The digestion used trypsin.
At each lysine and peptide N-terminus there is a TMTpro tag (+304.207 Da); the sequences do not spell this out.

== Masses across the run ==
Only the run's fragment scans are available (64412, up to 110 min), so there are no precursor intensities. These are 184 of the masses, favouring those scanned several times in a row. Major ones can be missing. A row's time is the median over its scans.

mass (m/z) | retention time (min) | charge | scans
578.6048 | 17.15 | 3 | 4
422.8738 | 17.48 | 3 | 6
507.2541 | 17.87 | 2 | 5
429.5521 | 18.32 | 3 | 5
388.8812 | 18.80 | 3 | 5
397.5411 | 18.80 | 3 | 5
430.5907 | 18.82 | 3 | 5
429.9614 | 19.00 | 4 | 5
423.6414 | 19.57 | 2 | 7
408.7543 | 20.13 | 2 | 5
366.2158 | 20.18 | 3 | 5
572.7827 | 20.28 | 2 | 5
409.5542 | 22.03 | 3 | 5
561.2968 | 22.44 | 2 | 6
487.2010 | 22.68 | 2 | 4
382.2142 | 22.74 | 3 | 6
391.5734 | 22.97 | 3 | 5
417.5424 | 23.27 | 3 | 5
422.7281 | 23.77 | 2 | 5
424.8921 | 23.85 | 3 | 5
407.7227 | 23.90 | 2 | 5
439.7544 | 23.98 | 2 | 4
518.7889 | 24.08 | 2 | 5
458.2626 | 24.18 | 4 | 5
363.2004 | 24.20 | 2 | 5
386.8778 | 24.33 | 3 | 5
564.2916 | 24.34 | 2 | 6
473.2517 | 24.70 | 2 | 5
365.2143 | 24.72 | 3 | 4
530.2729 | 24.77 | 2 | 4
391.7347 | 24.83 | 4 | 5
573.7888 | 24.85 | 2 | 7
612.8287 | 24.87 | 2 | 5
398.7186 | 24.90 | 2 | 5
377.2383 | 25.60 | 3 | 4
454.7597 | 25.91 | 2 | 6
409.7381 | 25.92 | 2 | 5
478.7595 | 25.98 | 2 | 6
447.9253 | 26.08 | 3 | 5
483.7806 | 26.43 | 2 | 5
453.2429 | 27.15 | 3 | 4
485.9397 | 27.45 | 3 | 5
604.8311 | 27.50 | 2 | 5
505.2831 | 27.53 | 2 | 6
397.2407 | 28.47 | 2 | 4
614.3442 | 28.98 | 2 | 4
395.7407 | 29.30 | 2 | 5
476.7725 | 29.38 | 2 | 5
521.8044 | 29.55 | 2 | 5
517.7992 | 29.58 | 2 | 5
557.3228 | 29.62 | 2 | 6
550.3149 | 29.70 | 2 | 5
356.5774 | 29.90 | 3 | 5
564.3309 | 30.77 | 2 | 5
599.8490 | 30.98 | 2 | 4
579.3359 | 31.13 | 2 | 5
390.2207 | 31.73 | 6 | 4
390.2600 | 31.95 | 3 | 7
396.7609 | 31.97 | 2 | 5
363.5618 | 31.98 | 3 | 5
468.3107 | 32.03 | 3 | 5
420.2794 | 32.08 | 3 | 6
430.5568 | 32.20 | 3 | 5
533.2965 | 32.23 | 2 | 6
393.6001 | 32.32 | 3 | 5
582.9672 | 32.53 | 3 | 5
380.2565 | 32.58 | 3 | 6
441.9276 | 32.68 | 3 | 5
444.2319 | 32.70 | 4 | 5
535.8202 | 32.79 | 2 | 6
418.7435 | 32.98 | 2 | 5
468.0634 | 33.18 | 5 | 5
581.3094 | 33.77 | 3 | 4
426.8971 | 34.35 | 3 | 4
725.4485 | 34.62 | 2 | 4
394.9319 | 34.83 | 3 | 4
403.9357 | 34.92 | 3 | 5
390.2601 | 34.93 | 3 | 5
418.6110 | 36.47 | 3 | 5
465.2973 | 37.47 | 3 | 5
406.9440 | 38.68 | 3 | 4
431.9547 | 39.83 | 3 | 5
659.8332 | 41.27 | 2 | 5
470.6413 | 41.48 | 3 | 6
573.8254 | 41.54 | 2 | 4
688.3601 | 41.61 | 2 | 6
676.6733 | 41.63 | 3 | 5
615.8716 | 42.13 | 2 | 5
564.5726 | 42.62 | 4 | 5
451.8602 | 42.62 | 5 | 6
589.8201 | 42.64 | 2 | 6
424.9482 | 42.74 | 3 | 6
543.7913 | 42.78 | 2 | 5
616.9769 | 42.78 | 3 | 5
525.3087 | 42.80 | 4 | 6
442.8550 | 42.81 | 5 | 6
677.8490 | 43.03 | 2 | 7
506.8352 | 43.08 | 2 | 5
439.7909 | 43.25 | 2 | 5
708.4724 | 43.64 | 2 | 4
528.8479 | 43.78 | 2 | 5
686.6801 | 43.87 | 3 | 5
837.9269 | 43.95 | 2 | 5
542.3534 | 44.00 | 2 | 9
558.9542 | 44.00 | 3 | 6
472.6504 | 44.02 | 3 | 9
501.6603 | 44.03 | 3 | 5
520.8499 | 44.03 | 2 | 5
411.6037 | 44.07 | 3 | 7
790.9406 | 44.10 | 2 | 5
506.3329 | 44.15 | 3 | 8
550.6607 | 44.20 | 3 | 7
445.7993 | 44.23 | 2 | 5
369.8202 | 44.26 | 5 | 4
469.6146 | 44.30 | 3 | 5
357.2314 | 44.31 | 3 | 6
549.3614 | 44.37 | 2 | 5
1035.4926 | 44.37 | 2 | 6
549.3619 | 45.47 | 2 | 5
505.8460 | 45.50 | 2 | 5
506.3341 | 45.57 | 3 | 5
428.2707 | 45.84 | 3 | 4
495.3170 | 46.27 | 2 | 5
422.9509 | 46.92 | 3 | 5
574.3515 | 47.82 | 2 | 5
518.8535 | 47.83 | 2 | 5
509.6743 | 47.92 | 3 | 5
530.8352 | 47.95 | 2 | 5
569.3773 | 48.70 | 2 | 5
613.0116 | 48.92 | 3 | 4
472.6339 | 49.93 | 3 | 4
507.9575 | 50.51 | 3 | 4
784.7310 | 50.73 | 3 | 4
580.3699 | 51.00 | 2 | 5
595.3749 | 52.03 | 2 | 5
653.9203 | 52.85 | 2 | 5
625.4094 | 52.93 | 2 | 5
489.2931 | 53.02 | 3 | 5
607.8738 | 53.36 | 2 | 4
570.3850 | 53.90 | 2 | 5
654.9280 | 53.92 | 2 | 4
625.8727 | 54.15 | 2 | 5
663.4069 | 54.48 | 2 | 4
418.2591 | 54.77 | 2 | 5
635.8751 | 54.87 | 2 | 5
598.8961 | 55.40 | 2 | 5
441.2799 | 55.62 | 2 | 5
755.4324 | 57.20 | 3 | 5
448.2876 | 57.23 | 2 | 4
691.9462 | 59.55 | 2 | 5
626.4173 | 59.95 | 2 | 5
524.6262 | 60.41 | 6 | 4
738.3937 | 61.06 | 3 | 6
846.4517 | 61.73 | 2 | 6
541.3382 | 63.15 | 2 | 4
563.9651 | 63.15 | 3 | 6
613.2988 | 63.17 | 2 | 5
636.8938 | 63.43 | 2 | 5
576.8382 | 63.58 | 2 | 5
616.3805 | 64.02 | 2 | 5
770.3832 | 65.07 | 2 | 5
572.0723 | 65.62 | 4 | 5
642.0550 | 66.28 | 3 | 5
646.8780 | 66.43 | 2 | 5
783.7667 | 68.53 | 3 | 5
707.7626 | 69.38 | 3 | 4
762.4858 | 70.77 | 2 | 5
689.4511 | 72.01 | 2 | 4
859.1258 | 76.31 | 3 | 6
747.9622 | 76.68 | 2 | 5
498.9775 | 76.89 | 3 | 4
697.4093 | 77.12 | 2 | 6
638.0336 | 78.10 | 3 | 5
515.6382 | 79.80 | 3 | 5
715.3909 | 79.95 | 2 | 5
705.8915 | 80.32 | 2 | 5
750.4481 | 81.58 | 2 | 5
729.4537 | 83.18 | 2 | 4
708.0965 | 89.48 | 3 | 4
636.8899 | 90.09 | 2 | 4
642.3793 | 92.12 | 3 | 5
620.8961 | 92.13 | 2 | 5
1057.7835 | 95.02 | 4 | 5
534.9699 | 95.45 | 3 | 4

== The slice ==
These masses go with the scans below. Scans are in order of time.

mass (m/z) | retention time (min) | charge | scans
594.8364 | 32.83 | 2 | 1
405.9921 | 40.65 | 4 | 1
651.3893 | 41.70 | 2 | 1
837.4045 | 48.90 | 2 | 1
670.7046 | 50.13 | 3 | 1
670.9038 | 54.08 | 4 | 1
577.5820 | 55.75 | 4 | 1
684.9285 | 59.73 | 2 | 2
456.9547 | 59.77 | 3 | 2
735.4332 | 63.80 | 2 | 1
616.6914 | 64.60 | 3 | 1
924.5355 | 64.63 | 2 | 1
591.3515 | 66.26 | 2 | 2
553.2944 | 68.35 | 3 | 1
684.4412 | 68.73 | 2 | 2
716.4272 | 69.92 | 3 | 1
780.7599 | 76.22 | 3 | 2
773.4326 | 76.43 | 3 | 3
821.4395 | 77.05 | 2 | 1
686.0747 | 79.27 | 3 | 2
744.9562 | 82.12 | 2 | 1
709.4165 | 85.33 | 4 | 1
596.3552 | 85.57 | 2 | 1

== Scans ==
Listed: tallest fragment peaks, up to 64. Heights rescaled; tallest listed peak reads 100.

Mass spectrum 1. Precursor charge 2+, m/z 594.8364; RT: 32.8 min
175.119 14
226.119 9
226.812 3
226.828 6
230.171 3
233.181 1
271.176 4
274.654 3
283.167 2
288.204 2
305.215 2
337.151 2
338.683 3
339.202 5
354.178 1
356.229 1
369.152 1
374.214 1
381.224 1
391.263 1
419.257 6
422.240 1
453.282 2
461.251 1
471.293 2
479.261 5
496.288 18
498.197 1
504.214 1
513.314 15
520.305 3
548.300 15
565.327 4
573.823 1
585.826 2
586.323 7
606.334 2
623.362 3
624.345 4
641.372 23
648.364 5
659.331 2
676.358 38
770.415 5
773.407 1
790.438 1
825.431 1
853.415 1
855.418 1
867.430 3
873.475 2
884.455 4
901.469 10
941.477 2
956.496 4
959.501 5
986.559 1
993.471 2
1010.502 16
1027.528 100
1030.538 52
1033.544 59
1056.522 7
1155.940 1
Hits:
1. NEQPQIR 99%
Peak labels:
y1+ 175.119
y2+ 288.204
y4+ 513.314
y5+ 641.372
y6+ 770.415
b1+ 419.257
b2+ 548.300
b3+ 676.358
b4+ 773.407
b5+ 901.469
y2-NH3+ 271.176
y4-NH3+ 496.288
y5-NH3+ 624.345
b3-NH3+ 659.331
a1+ 391.263
a2+ 520.305
a3+ 648.364
a5+ 873.475
parent-H2O++ 585.826
parent-NH3++ 586.323
int(PQI) 339.202
int(QPQ) 354.178
whole tag 305.215

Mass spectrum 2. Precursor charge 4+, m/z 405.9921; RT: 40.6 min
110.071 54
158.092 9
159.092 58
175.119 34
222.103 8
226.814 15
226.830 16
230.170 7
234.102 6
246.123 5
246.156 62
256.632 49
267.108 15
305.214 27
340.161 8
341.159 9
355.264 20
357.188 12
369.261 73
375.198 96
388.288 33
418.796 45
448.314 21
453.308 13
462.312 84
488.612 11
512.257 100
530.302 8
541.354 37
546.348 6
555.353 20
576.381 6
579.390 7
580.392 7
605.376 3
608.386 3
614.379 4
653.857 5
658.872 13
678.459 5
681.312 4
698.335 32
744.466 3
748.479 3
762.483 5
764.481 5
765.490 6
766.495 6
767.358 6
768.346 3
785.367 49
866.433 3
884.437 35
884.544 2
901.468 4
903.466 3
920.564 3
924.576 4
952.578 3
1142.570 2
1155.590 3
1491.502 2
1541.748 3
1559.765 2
Hits:
1. KVSWHEAR 99%
Peak labels:
y1+ 175.119
y2+ 246.156
y3+ 375.198
y4+ 512.257
y4++ 256.632
y5+ 698.335
y6+ 785.367
y7+ 884.437
b1++ 369.261
b2++ 418.796
b3++ 462.312
b4++ 555.353
y1-NH3+ 158.092
y3-H2O+ 357.188
y5-NH3+ 681.312
y5-NH3++ 341.159
y6-H2O+ 767.358
y6-NH3+ 768.346
y7-H2O+ 866.433
b3-H2O++ 453.308
b4-H2O++ 546.348
int(HE) 267.108
immonium H 110.071
immonium W 159.092
whole tag 305.214

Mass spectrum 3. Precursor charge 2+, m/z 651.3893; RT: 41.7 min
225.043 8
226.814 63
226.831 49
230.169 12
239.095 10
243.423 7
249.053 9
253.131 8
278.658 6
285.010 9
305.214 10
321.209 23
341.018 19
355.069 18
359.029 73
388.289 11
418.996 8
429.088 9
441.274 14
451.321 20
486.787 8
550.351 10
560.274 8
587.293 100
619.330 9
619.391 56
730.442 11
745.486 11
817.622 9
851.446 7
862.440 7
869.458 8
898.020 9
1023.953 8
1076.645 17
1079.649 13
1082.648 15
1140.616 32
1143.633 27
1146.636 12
Hits: unassigned

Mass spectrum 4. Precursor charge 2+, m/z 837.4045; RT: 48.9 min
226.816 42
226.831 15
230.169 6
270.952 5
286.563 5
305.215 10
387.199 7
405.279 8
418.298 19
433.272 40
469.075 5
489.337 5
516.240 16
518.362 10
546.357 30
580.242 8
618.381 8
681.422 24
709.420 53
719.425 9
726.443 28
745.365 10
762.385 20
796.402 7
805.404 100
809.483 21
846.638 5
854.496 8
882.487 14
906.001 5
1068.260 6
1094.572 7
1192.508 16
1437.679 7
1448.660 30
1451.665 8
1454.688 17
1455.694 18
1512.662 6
Hits:
1. LAETYPDEM(+15.99)ER 90%
Peak labels:
y4+ 580.242
b1+ 418.298
b2+ 489.337
b3+ 618.381
b4+ 719.425
b5+ 882.487
b7+ 1094.572
y3-CH4SO+ 387.199
y4-CH4SO+ 516.240
y10-CH4SO+ 1192.508
a5+ 854.496
parent-CH4SO++ 805.404
whole tag 305.215

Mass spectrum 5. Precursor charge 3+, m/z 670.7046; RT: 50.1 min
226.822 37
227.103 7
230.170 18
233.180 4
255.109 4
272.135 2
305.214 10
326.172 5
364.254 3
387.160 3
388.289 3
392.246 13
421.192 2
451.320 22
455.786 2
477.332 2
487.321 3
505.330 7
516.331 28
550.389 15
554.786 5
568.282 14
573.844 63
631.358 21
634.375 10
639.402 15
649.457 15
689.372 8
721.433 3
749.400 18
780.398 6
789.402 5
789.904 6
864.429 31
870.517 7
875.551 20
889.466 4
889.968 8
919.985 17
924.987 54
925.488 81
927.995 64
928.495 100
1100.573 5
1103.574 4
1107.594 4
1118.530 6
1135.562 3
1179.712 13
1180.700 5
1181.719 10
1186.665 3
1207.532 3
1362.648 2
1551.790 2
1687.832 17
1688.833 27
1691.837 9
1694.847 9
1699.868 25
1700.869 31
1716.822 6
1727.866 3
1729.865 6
Hits:
1. SIEDDDRPEVVK 99%
Peak labels:
y1+ 451.320
y2+ 550.389
y3+ 649.457
y5+ 875.551
y6++ 516.331
y7++ 573.844
y8++ 631.358
b1+ 392.246
b2+ 505.330
b3+ 634.375
b4+ 749.400
b5+ 864.429
b7+ 1135.562
b7++ 568.282
b11++ 780.398
b2-H2O+ 487.321
b7-NH3+ 1118.530
a1+ 364.254
a2+ 477.332
int(PEV) 326.172
int(DDR) 387.160
whole tag 305.214

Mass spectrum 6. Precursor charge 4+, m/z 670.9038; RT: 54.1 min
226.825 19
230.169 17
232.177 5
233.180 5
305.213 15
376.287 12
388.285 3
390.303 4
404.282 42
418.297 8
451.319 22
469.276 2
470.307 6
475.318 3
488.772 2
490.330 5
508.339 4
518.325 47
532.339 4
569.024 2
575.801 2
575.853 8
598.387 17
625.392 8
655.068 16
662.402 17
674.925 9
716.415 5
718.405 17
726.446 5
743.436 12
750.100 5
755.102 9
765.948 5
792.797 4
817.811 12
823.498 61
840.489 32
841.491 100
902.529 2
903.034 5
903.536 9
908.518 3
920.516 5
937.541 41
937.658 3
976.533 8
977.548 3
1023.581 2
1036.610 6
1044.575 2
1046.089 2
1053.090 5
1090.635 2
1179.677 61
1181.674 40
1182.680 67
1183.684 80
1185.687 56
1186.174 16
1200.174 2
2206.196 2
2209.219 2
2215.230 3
Hits:
1. INADKVVVTRPGGEQGK 90%
Peak labels:
y1+ 451.319
y2+ 508.339
y7+ 976.533
y7++ 488.772
y11++ 716.415
y12++ 765.948
y13+++ 655.068
y16+++ 755.102
b1+ 418.297
b2+ 532.339
b4+ 718.405
b5++ 575.853
b6++ 625.392
b7++ 674.925
b10+++ 569.024
y2-H2O+ 490.330
a1+ 390.303
whole tag 305.213

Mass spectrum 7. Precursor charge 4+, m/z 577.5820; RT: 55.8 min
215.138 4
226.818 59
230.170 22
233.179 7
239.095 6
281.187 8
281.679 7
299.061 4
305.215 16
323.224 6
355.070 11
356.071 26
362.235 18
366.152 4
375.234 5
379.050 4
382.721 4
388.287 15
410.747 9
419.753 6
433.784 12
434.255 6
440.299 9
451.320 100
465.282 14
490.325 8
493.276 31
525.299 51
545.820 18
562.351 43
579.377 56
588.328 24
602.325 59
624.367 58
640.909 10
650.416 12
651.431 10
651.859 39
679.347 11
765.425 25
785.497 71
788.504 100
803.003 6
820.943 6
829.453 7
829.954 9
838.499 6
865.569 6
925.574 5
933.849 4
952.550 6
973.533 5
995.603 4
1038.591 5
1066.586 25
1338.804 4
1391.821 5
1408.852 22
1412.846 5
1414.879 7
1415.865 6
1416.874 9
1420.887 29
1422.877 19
Hits:
1. GYVLTNNHVINQAQK 99%
Peak labels:
y1+ 451.320
y2+ 579.377
y3+ 650.416
y14++ 973.533
b1+ 362.235
b2+ 525.299
b3+ 624.367
b5+ 838.499
b6+ 952.550
b7+ 1066.586
b8++ 602.325
b9++ 651.859
b11++ 765.425
b12++ 829.453
y2-NH3+ 562.351
y2-NH3++ 281.679
b12-NH3++ 820.943
a7+ 1038.591
int(LT) 215.138
int(NNH) 366.152
whole tag 305.215
b12++ M+1 829.954

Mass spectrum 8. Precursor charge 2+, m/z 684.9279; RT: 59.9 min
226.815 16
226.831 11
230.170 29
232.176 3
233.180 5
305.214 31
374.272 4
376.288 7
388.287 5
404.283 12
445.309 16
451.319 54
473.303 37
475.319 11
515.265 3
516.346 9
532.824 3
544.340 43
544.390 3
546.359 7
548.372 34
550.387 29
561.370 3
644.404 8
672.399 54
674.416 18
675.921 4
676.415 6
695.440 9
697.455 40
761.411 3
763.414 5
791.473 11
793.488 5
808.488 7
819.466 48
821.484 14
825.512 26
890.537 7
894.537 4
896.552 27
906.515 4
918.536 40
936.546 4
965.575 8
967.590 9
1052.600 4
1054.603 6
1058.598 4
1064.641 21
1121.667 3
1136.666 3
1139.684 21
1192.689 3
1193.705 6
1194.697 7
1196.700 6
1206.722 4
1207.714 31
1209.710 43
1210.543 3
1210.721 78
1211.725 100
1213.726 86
Hits:
1. PAAQFVK 90%
Peak labels:
y1+ 451.319
y2+ 550.387
y3+ 697.455
y4+ 825.512
y5+ 896.552
y6+ 967.590
b2+ 473.303
b3+ 544.340
b4+ 672.399
b5+ 819.466
b6+ 918.536
y4-NH3+ 808.488
a1+ 374.272
a2+ 445.309
a3+ 516.346
a4+ 644.404
a5+ 791.473
a6+ 890.537
parent-H2O++ 675.921
parent-NH3++ 676.415
whole tag 305.214

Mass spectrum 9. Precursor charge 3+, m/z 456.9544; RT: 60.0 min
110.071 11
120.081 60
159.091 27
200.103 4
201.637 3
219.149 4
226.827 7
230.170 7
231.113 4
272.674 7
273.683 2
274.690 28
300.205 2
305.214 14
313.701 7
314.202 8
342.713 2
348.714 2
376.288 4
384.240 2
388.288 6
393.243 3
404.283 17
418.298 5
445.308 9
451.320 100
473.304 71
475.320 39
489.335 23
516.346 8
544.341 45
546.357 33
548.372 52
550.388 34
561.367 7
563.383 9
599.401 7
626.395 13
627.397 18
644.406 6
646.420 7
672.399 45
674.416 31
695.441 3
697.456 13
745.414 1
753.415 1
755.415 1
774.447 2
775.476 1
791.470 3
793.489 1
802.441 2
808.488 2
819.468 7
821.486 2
Hits:
1. VAAQFPK 75%
2. PAAQFVK 20%
Peak labels under the best match:
y1+ 451.320
y2+ 548.372
y2++ 274.690
y3+ 695.441
b1+ 404.283
b2+ 475.320
b3+ 546.357
b4+ 674.416
b5+ 821.486
a1+ 376.288
a4+ 646.420
a5+ 793.489
int(AQ) 200.103
immonium F 120.081
whole tag 305.214

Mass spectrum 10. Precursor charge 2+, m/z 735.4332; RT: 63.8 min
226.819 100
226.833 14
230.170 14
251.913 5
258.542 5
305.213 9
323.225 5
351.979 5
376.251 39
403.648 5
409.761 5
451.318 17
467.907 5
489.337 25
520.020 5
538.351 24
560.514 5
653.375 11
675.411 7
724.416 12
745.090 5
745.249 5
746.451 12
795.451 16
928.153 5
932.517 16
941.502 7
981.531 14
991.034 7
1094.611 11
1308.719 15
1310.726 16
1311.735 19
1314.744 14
Hits:
1. AIWAADSK 99%
Peak labels:
y1+ 451.318
y2+ 538.351
y3+ 653.375
y4+ 724.416
y5+ 795.451
y6+ 981.531
y7+ 1094.611
b1+ 376.251
b2+ 489.337
b3+ 675.411
b4+ 746.451
b6+ 932.517
whole tag 305.213

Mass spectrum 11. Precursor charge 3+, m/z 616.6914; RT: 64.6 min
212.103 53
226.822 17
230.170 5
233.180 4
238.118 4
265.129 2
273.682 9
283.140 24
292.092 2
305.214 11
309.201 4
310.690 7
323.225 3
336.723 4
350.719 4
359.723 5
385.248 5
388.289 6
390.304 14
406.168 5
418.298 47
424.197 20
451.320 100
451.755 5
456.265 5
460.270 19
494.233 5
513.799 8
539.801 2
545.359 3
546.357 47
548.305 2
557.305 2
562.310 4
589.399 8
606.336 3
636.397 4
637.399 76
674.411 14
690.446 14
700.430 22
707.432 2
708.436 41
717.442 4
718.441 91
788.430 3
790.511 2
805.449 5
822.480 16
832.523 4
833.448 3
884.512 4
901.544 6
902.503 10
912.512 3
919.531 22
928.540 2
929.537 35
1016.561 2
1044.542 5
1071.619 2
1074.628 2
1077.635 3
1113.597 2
Hits:
1. IQATPNPNAWK 99%
Peak labels:
y1+ 451.320
y2+ 637.399
y3+ 708.436
y4+ 822.480
y5+ 919.531
y5++ 460.270
b1+ 418.298
b2+ 546.357
b4+ 718.441
b6+ 929.537
y2-NH3++ 310.690
y4-NH3+ 805.449
y5-NH3+ 902.503
y5-NH3++ 451.755
y7-NH3+ 1113.597
y7-NH3++ 557.305
b4-H2O+ 700.430
b6-NH3+ 912.512
a1+ 390.304
a3+ 589.399
a4+ 690.446
a6+ 901.544
int(PN) 212.103
int(PNA) 283.140
int(PNPNA) 494.233
whole tag 305.214

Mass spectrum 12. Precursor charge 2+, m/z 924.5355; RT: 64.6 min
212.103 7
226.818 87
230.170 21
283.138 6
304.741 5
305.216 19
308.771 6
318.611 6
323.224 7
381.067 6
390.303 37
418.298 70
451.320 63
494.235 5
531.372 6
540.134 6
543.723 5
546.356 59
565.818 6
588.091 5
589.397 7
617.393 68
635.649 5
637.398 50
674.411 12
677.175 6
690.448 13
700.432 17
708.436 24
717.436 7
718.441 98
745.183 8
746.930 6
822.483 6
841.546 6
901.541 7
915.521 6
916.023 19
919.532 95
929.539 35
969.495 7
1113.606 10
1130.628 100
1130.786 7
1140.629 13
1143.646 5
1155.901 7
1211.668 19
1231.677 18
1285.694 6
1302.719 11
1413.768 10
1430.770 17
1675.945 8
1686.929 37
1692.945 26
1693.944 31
Same neutral mass as scan 11, in a different charge state and at about the same time. The peaks in common include scan 11's b2+, b4+, b6+, y1+, y2+, y3+, y4+ and y5+.
Hits:
1. IQATPNPNAWK 99%
Peak labels:
y1+ 451.320
y2+ 637.398
y3+ 708.436
y4+ 822.483
y5+ 919.532
y7+ 1130.628
y7++ 565.818
y8+ 1231.677
y9+ 1302.719
y10+ 1430.770
b1+ 418.298
b2+ 546.356
b3+ 617.393
b4+ 718.441
b6+ 929.539
b8+ 1140.629
b9+ 1211.668
y7-NH3+ 1113.606
y9-NH3+ 1285.694
b4-H2O+ 700.432
a1+ 390.303
a3+ 589.397
a4+ 690.448
a6+ 901.541
parent-H2O++ 915.521
parent-NH3++ 916.023
int(PN) 212.103
int(PNA) 283.138
int(PNPNA) 494.235
whole tag 305.216

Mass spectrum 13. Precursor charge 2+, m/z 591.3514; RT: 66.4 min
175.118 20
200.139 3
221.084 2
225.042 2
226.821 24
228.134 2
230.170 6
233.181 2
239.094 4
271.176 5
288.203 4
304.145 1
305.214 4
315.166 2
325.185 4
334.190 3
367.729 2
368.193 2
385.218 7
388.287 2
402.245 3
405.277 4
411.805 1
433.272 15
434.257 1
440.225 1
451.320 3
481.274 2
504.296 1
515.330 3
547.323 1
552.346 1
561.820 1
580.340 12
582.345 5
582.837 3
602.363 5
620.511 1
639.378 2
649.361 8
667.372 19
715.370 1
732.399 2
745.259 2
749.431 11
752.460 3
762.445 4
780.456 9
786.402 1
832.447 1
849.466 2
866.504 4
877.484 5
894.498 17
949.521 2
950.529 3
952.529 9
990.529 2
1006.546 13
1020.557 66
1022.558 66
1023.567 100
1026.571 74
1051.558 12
Hits:
1. QFSLNLR 99%
Peak labels:
y1+ 175.118
y2+ 288.203
y3+ 402.245
y4+ 515.330
y5+ 602.363
y6+ 749.431
b1+ 433.272
b2+ 580.340
b3+ 667.372
b4+ 780.456
b5+ 894.498
y2-NH3+ 271.176
y3-NH3+ 385.218
y6-NH3+ 732.399
b3-H2O+ 649.361
b4-H2O+ 762.445
a1+ 405.277
a2+ 552.346
a3+ 639.378
a4+ 752.460
a5+ 866.504
parent-H2O++ 582.345
parent-NH3++ 582.837
int(SLN) 315.166
whole tag 305.214

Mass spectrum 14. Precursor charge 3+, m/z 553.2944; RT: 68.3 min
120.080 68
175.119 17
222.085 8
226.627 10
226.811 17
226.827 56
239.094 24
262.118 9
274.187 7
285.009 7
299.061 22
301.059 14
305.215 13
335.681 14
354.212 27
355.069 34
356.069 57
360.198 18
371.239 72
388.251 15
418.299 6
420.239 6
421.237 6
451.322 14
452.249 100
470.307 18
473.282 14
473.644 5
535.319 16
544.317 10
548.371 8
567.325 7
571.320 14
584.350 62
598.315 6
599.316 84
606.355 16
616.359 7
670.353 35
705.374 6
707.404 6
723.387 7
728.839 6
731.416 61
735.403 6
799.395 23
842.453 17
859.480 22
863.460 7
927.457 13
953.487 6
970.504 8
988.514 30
Hits:
1. M(+15.99)FAEQFNVPVR 99%
Peak labels:
y1+ 175.119
y2+ 274.187
y3+ 371.239
y4+ 470.307
y5+ 584.350
y6+ 731.416
y7+ 859.480
y8+ 988.514
b1+ 452.249
b2+ 599.316
b3+ 670.353
b4+ 799.395
b5+ 927.457
y3-NH3+ 354.212
y5-NH3+ 567.325
y7-NH3+ 842.453
y8-H2O+ 970.504
b2-CH4SO+ 535.319
b3-CH4SO+ 606.355
b4-CH4SO+ 735.403
b5-CH4SO+ 863.460
a2+ 571.320
int(FN) 262.118
immonium F 120.080
whole tag 305.215

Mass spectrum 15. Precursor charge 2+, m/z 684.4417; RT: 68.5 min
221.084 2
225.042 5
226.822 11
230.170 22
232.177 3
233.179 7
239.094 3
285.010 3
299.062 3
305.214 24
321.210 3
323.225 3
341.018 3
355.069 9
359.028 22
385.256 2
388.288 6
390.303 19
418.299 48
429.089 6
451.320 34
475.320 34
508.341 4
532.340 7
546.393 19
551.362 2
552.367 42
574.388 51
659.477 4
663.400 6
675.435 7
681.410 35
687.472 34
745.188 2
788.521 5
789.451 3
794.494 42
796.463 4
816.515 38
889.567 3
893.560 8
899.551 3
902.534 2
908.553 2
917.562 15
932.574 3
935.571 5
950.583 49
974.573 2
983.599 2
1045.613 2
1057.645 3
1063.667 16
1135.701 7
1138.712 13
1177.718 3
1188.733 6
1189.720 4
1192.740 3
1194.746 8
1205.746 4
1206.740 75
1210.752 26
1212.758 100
Hits:
1. LGVLETK 99%
Peak labels:
y1+ 451.320
y2+ 552.367
y3+ 681.410
y4+ 794.494
y5+ 893.560
y6+ 950.583
b1+ 418.299
b2+ 475.320
b3+ 574.388
b4+ 687.472
b5+ 816.515
b6+ 917.562
y3-H2O+ 663.400
y6-H2O+ 932.574
b6-H2O+ 899.551
a1+ 390.303
a3+ 546.393
a4+ 659.477
a5+ 788.521
a6+ 889.567
parent-H2O++ 675.435
whole tag 305.214

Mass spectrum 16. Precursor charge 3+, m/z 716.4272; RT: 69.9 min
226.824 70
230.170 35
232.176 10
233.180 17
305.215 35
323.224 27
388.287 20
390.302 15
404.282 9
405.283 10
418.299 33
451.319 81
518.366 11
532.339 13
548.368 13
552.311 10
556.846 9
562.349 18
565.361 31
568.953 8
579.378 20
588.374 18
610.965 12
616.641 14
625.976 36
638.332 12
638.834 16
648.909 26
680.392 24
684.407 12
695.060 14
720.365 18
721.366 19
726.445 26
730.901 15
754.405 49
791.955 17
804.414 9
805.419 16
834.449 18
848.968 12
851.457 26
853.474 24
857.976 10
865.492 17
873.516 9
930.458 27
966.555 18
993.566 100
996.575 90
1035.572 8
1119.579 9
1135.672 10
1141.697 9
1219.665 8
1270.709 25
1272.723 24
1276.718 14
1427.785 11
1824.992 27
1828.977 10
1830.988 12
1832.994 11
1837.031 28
Hits:
1. LNFGDAIKDGGK 65%
2. INFGDAIKDGGK 35%
Peak labels under the best match:
y1+ 451.319
y3+ 565.361
y4+ 680.392
y5++ 556.846
y7++ 648.909
y11++ 865.492
b1+ 418.299
b2+ 532.339
b5+ 851.457
b7+ 1035.572
b9++ 791.955
b11++ 848.968
a1+ 390.302
whole tag 305.215

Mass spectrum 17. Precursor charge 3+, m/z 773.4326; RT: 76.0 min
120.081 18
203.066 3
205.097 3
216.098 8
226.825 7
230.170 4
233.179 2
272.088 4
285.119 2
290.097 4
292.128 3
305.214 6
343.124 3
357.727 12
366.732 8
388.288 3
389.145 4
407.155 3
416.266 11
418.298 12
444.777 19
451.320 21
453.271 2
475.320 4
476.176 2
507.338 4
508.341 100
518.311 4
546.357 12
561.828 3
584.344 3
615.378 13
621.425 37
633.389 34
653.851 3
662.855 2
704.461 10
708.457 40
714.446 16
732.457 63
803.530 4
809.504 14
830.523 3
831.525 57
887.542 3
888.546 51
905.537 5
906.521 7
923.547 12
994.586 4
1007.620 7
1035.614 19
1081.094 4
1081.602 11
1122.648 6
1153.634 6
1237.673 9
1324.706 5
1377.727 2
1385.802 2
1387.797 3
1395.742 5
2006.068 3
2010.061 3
Hits:
1. LGASVVGFSDSANTSLGK 99%
Peak labels:
y1+ 451.320
y2+ 508.341
y3+ 621.425
y4+ 708.457
y5+ 809.504
y6+ 923.547
y7+ 994.586
b1+ 418.298
b2+ 475.320
b3+ 546.357
b4+ 633.389
b5+ 732.457
b6+ 831.525
b7+ 888.546
b8+ 1035.614
b9+ 1122.648
b10+ 1237.673
b11+ 1324.706
b12+ 1395.742
y6-H2O+ 905.537
y6-NH3+ 906.521
y6-H2O++ 453.271
b4-H2O+ 615.378
b5-H2O+ 714.446
b12-H2O+ 1377.727
a5+ 704.461
a6+ 803.530
a8+ 1007.620
int(SD) 203.066
int(GF) 205.097
int(NT) 216.098
int(SDS-H2O) 272.088
int(SDS) 290.097
int(GFS) 292.128
int(GFSD) 407.155
immonium F 120.081
whole tag 305.214

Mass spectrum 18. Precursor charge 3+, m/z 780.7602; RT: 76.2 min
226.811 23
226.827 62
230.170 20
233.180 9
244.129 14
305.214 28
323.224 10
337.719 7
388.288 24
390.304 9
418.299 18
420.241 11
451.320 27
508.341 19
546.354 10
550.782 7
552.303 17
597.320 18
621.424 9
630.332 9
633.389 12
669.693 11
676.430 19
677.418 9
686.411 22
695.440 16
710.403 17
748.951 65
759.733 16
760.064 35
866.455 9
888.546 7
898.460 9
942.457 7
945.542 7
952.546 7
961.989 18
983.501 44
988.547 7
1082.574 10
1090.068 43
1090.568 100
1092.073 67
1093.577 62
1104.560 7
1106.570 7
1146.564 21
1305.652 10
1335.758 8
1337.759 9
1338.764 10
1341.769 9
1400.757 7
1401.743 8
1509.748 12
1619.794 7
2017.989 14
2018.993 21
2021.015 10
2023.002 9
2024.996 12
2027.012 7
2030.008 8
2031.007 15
Hits: unassigned

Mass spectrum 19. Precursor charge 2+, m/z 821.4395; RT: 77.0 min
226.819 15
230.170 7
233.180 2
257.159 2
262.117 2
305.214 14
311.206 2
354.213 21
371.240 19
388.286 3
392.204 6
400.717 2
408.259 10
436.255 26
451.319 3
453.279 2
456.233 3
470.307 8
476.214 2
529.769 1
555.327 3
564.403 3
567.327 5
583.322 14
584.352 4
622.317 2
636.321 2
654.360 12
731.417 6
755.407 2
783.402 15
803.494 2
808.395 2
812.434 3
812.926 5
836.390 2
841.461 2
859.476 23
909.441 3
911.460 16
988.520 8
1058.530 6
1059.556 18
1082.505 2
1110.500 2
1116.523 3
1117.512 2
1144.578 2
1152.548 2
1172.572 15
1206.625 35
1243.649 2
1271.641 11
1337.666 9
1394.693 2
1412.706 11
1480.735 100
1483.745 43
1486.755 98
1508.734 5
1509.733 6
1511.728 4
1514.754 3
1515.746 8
Relative to scan 14, this peptide measures about 16.00 Da lighter. Recurring here: that scan's y3+, y4+, y5+, y6+, y7+ and y8+. Moved by the same mass: scan 14's b1+ to 436.255, b2+ to 583.322, b3+ to 654.360, b4+ to 783.402, b5+ to 911.460.
Hits:
1. MFAEQFNVPVR 99%
Peak labels:
y3+ 371.240
y4+ 470.307
y5+ 584.352
y6+ 731.417
y7+ 859.476
y8+ 988.520
y9+ 1059.556
y10+ 1206.625
b1+ 436.255
b2+ 583.322
b3+ 654.360
b4+ 783.402
b5+ 911.460
b6+ 1058.530
b7+ 1172.572
b8+ 1271.641
y2-NH3+ 257.159
y3-NH3+ 354.213
y4-NH3+ 453.279
y5-NH3+ 567.327
a1+ 408.259
a2+ 555.327
a4+ 755.407
a7+ 1144.578
a8+ 1243.649
parent-H2O++ 812.434
parent-NH3++ 812.926
int(FN) 262.117
int(FAEQ) 476.214
whole tag 305.214

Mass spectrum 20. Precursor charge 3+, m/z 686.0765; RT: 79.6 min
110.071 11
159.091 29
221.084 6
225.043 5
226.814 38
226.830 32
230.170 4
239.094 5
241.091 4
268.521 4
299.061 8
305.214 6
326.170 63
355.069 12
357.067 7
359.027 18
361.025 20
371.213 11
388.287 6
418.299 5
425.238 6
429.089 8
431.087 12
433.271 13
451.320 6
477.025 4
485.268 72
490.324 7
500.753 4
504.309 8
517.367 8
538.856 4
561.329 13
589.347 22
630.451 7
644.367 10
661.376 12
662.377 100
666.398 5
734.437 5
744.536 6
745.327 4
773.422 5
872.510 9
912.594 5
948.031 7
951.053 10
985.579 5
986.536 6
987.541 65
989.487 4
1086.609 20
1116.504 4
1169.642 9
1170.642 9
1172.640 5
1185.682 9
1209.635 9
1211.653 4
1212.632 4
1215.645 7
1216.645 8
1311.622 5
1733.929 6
Hits: none found

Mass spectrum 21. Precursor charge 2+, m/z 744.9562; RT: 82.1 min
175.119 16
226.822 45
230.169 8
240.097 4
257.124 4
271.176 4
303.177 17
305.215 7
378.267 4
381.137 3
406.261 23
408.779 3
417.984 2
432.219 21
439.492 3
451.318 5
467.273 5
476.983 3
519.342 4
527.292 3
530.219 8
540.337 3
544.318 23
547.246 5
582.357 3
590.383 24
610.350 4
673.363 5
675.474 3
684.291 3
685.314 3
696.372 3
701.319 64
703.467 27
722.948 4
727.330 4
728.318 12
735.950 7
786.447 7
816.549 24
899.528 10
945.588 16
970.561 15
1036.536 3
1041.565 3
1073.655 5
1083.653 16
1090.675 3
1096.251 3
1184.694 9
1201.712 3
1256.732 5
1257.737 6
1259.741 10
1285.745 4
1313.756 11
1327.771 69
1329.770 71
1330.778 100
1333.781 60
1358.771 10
Hits:
1. TLALLEQQLR 99%
Peak labels:
y1+ 175.119
y4+ 544.318
y5+ 673.363
y6+ 786.447
y7+ 899.528
y8+ 970.561
y9+ 1083.653
b1+ 406.261
b2+ 519.342
b3+ 590.383
b4+ 703.467
b5+ 816.549
b6+ 945.588
b7+ 1073.655
b8+ 1201.712
y2-NH3+ 271.176
y4-NH3+ 527.292
b8-NH3+ 1184.694
a1+ 378.267
a4+ 675.474
parent-H2O++ 735.950
whole tag 305.215

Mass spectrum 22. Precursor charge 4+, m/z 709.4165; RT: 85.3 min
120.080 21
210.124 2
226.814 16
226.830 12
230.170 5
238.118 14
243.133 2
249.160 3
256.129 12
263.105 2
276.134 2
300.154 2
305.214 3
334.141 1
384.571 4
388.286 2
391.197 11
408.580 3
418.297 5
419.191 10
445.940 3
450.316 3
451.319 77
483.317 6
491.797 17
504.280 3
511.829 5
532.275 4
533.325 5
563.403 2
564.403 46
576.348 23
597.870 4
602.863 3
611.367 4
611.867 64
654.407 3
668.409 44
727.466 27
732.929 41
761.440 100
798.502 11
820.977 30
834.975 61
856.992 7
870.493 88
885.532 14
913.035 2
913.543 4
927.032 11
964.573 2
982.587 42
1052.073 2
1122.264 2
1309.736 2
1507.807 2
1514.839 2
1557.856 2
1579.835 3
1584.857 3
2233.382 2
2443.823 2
Hits:
1. LDKGEALEGFAIPSAYIK 99%
Peak labels:
y1+ 451.319
y2+ 564.403
y3+ 727.466
y4+ 798.502
y5+ 885.532
y6+ 982.587
y6++ 491.797
b1+ 418.297
b2+ 533.325
b3++ 483.317
b4++ 511.829
b5++ 576.348
b6++ 611.867
b7++ 668.409
b8++ 732.929
b9++ 761.440
b10++ 834.975
b11++ 870.493
b12++ 927.032
y6-H2O+ 964.573
b6-H2O++ 602.863
int(PSA-H2O) 238.118
int(LE) 243.133
int(PSA) 256.129
int(GFA) 276.134
int(LEG) 300.154
int(EGF) 334.141
int(PSAY) 419.191
int(PSAYI) 532.275
immonium F 120.080
whole tag 305.214

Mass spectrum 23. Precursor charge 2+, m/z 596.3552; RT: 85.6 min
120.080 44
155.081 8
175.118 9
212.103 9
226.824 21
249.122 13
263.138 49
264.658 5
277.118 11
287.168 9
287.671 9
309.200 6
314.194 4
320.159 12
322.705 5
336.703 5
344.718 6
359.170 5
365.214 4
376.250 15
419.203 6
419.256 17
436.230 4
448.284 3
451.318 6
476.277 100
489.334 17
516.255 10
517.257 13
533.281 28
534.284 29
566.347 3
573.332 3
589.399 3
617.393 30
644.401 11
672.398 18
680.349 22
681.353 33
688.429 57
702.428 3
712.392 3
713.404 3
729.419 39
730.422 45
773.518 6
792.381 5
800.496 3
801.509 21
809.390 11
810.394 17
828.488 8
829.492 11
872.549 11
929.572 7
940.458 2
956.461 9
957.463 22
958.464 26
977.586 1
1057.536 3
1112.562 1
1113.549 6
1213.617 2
Hits:
1. ALQAIAGPF 99%
Peak labels:
y2+ 263.138
y3+ 320.159
b1+ 376.250
b2+ 489.334
b3+ 617.393
b4+ 688.429
b5+ 801.509
b6+ 872.549
b7+ 929.572
a3+ 589.399
a5+ 773.518
immonium F 120.080

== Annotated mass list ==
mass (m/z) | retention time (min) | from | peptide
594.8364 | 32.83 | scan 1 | NEQPQIR
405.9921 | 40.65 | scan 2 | KVSWHEAR
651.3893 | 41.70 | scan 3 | unknown
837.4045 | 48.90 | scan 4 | LAETYPDEM(+15.99)ER
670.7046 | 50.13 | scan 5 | SIEDDDRPEVVK
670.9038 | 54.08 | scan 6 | INADKVVVTRPGGEQGK
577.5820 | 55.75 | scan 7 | GYVLTNNHVINQAQK
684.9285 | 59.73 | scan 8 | PAAQFVK
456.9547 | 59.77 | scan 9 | VAAQFPK (uncertain)
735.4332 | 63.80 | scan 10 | AIWAADSK
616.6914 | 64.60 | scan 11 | IQATPNPNAWK
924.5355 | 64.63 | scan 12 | IQATPNPNAWK
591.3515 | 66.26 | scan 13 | QFSLNLR
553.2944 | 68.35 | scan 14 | M(+15.99)FAEQFNVPVR
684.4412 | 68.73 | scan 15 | LGVLETK
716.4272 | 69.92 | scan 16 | LNFGDAIKDGGK (I or L uncertain)
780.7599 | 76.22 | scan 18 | unknown
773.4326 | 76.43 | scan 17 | LGASVVGFSDSANTSLGK
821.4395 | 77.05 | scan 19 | MFAEQFNVPVR
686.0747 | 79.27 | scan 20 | unknown
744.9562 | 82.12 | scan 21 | TLALLEQQLR
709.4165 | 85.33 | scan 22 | LDKGEALEGFAIPSAYIK
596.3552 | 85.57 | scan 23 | ALQAIAGPF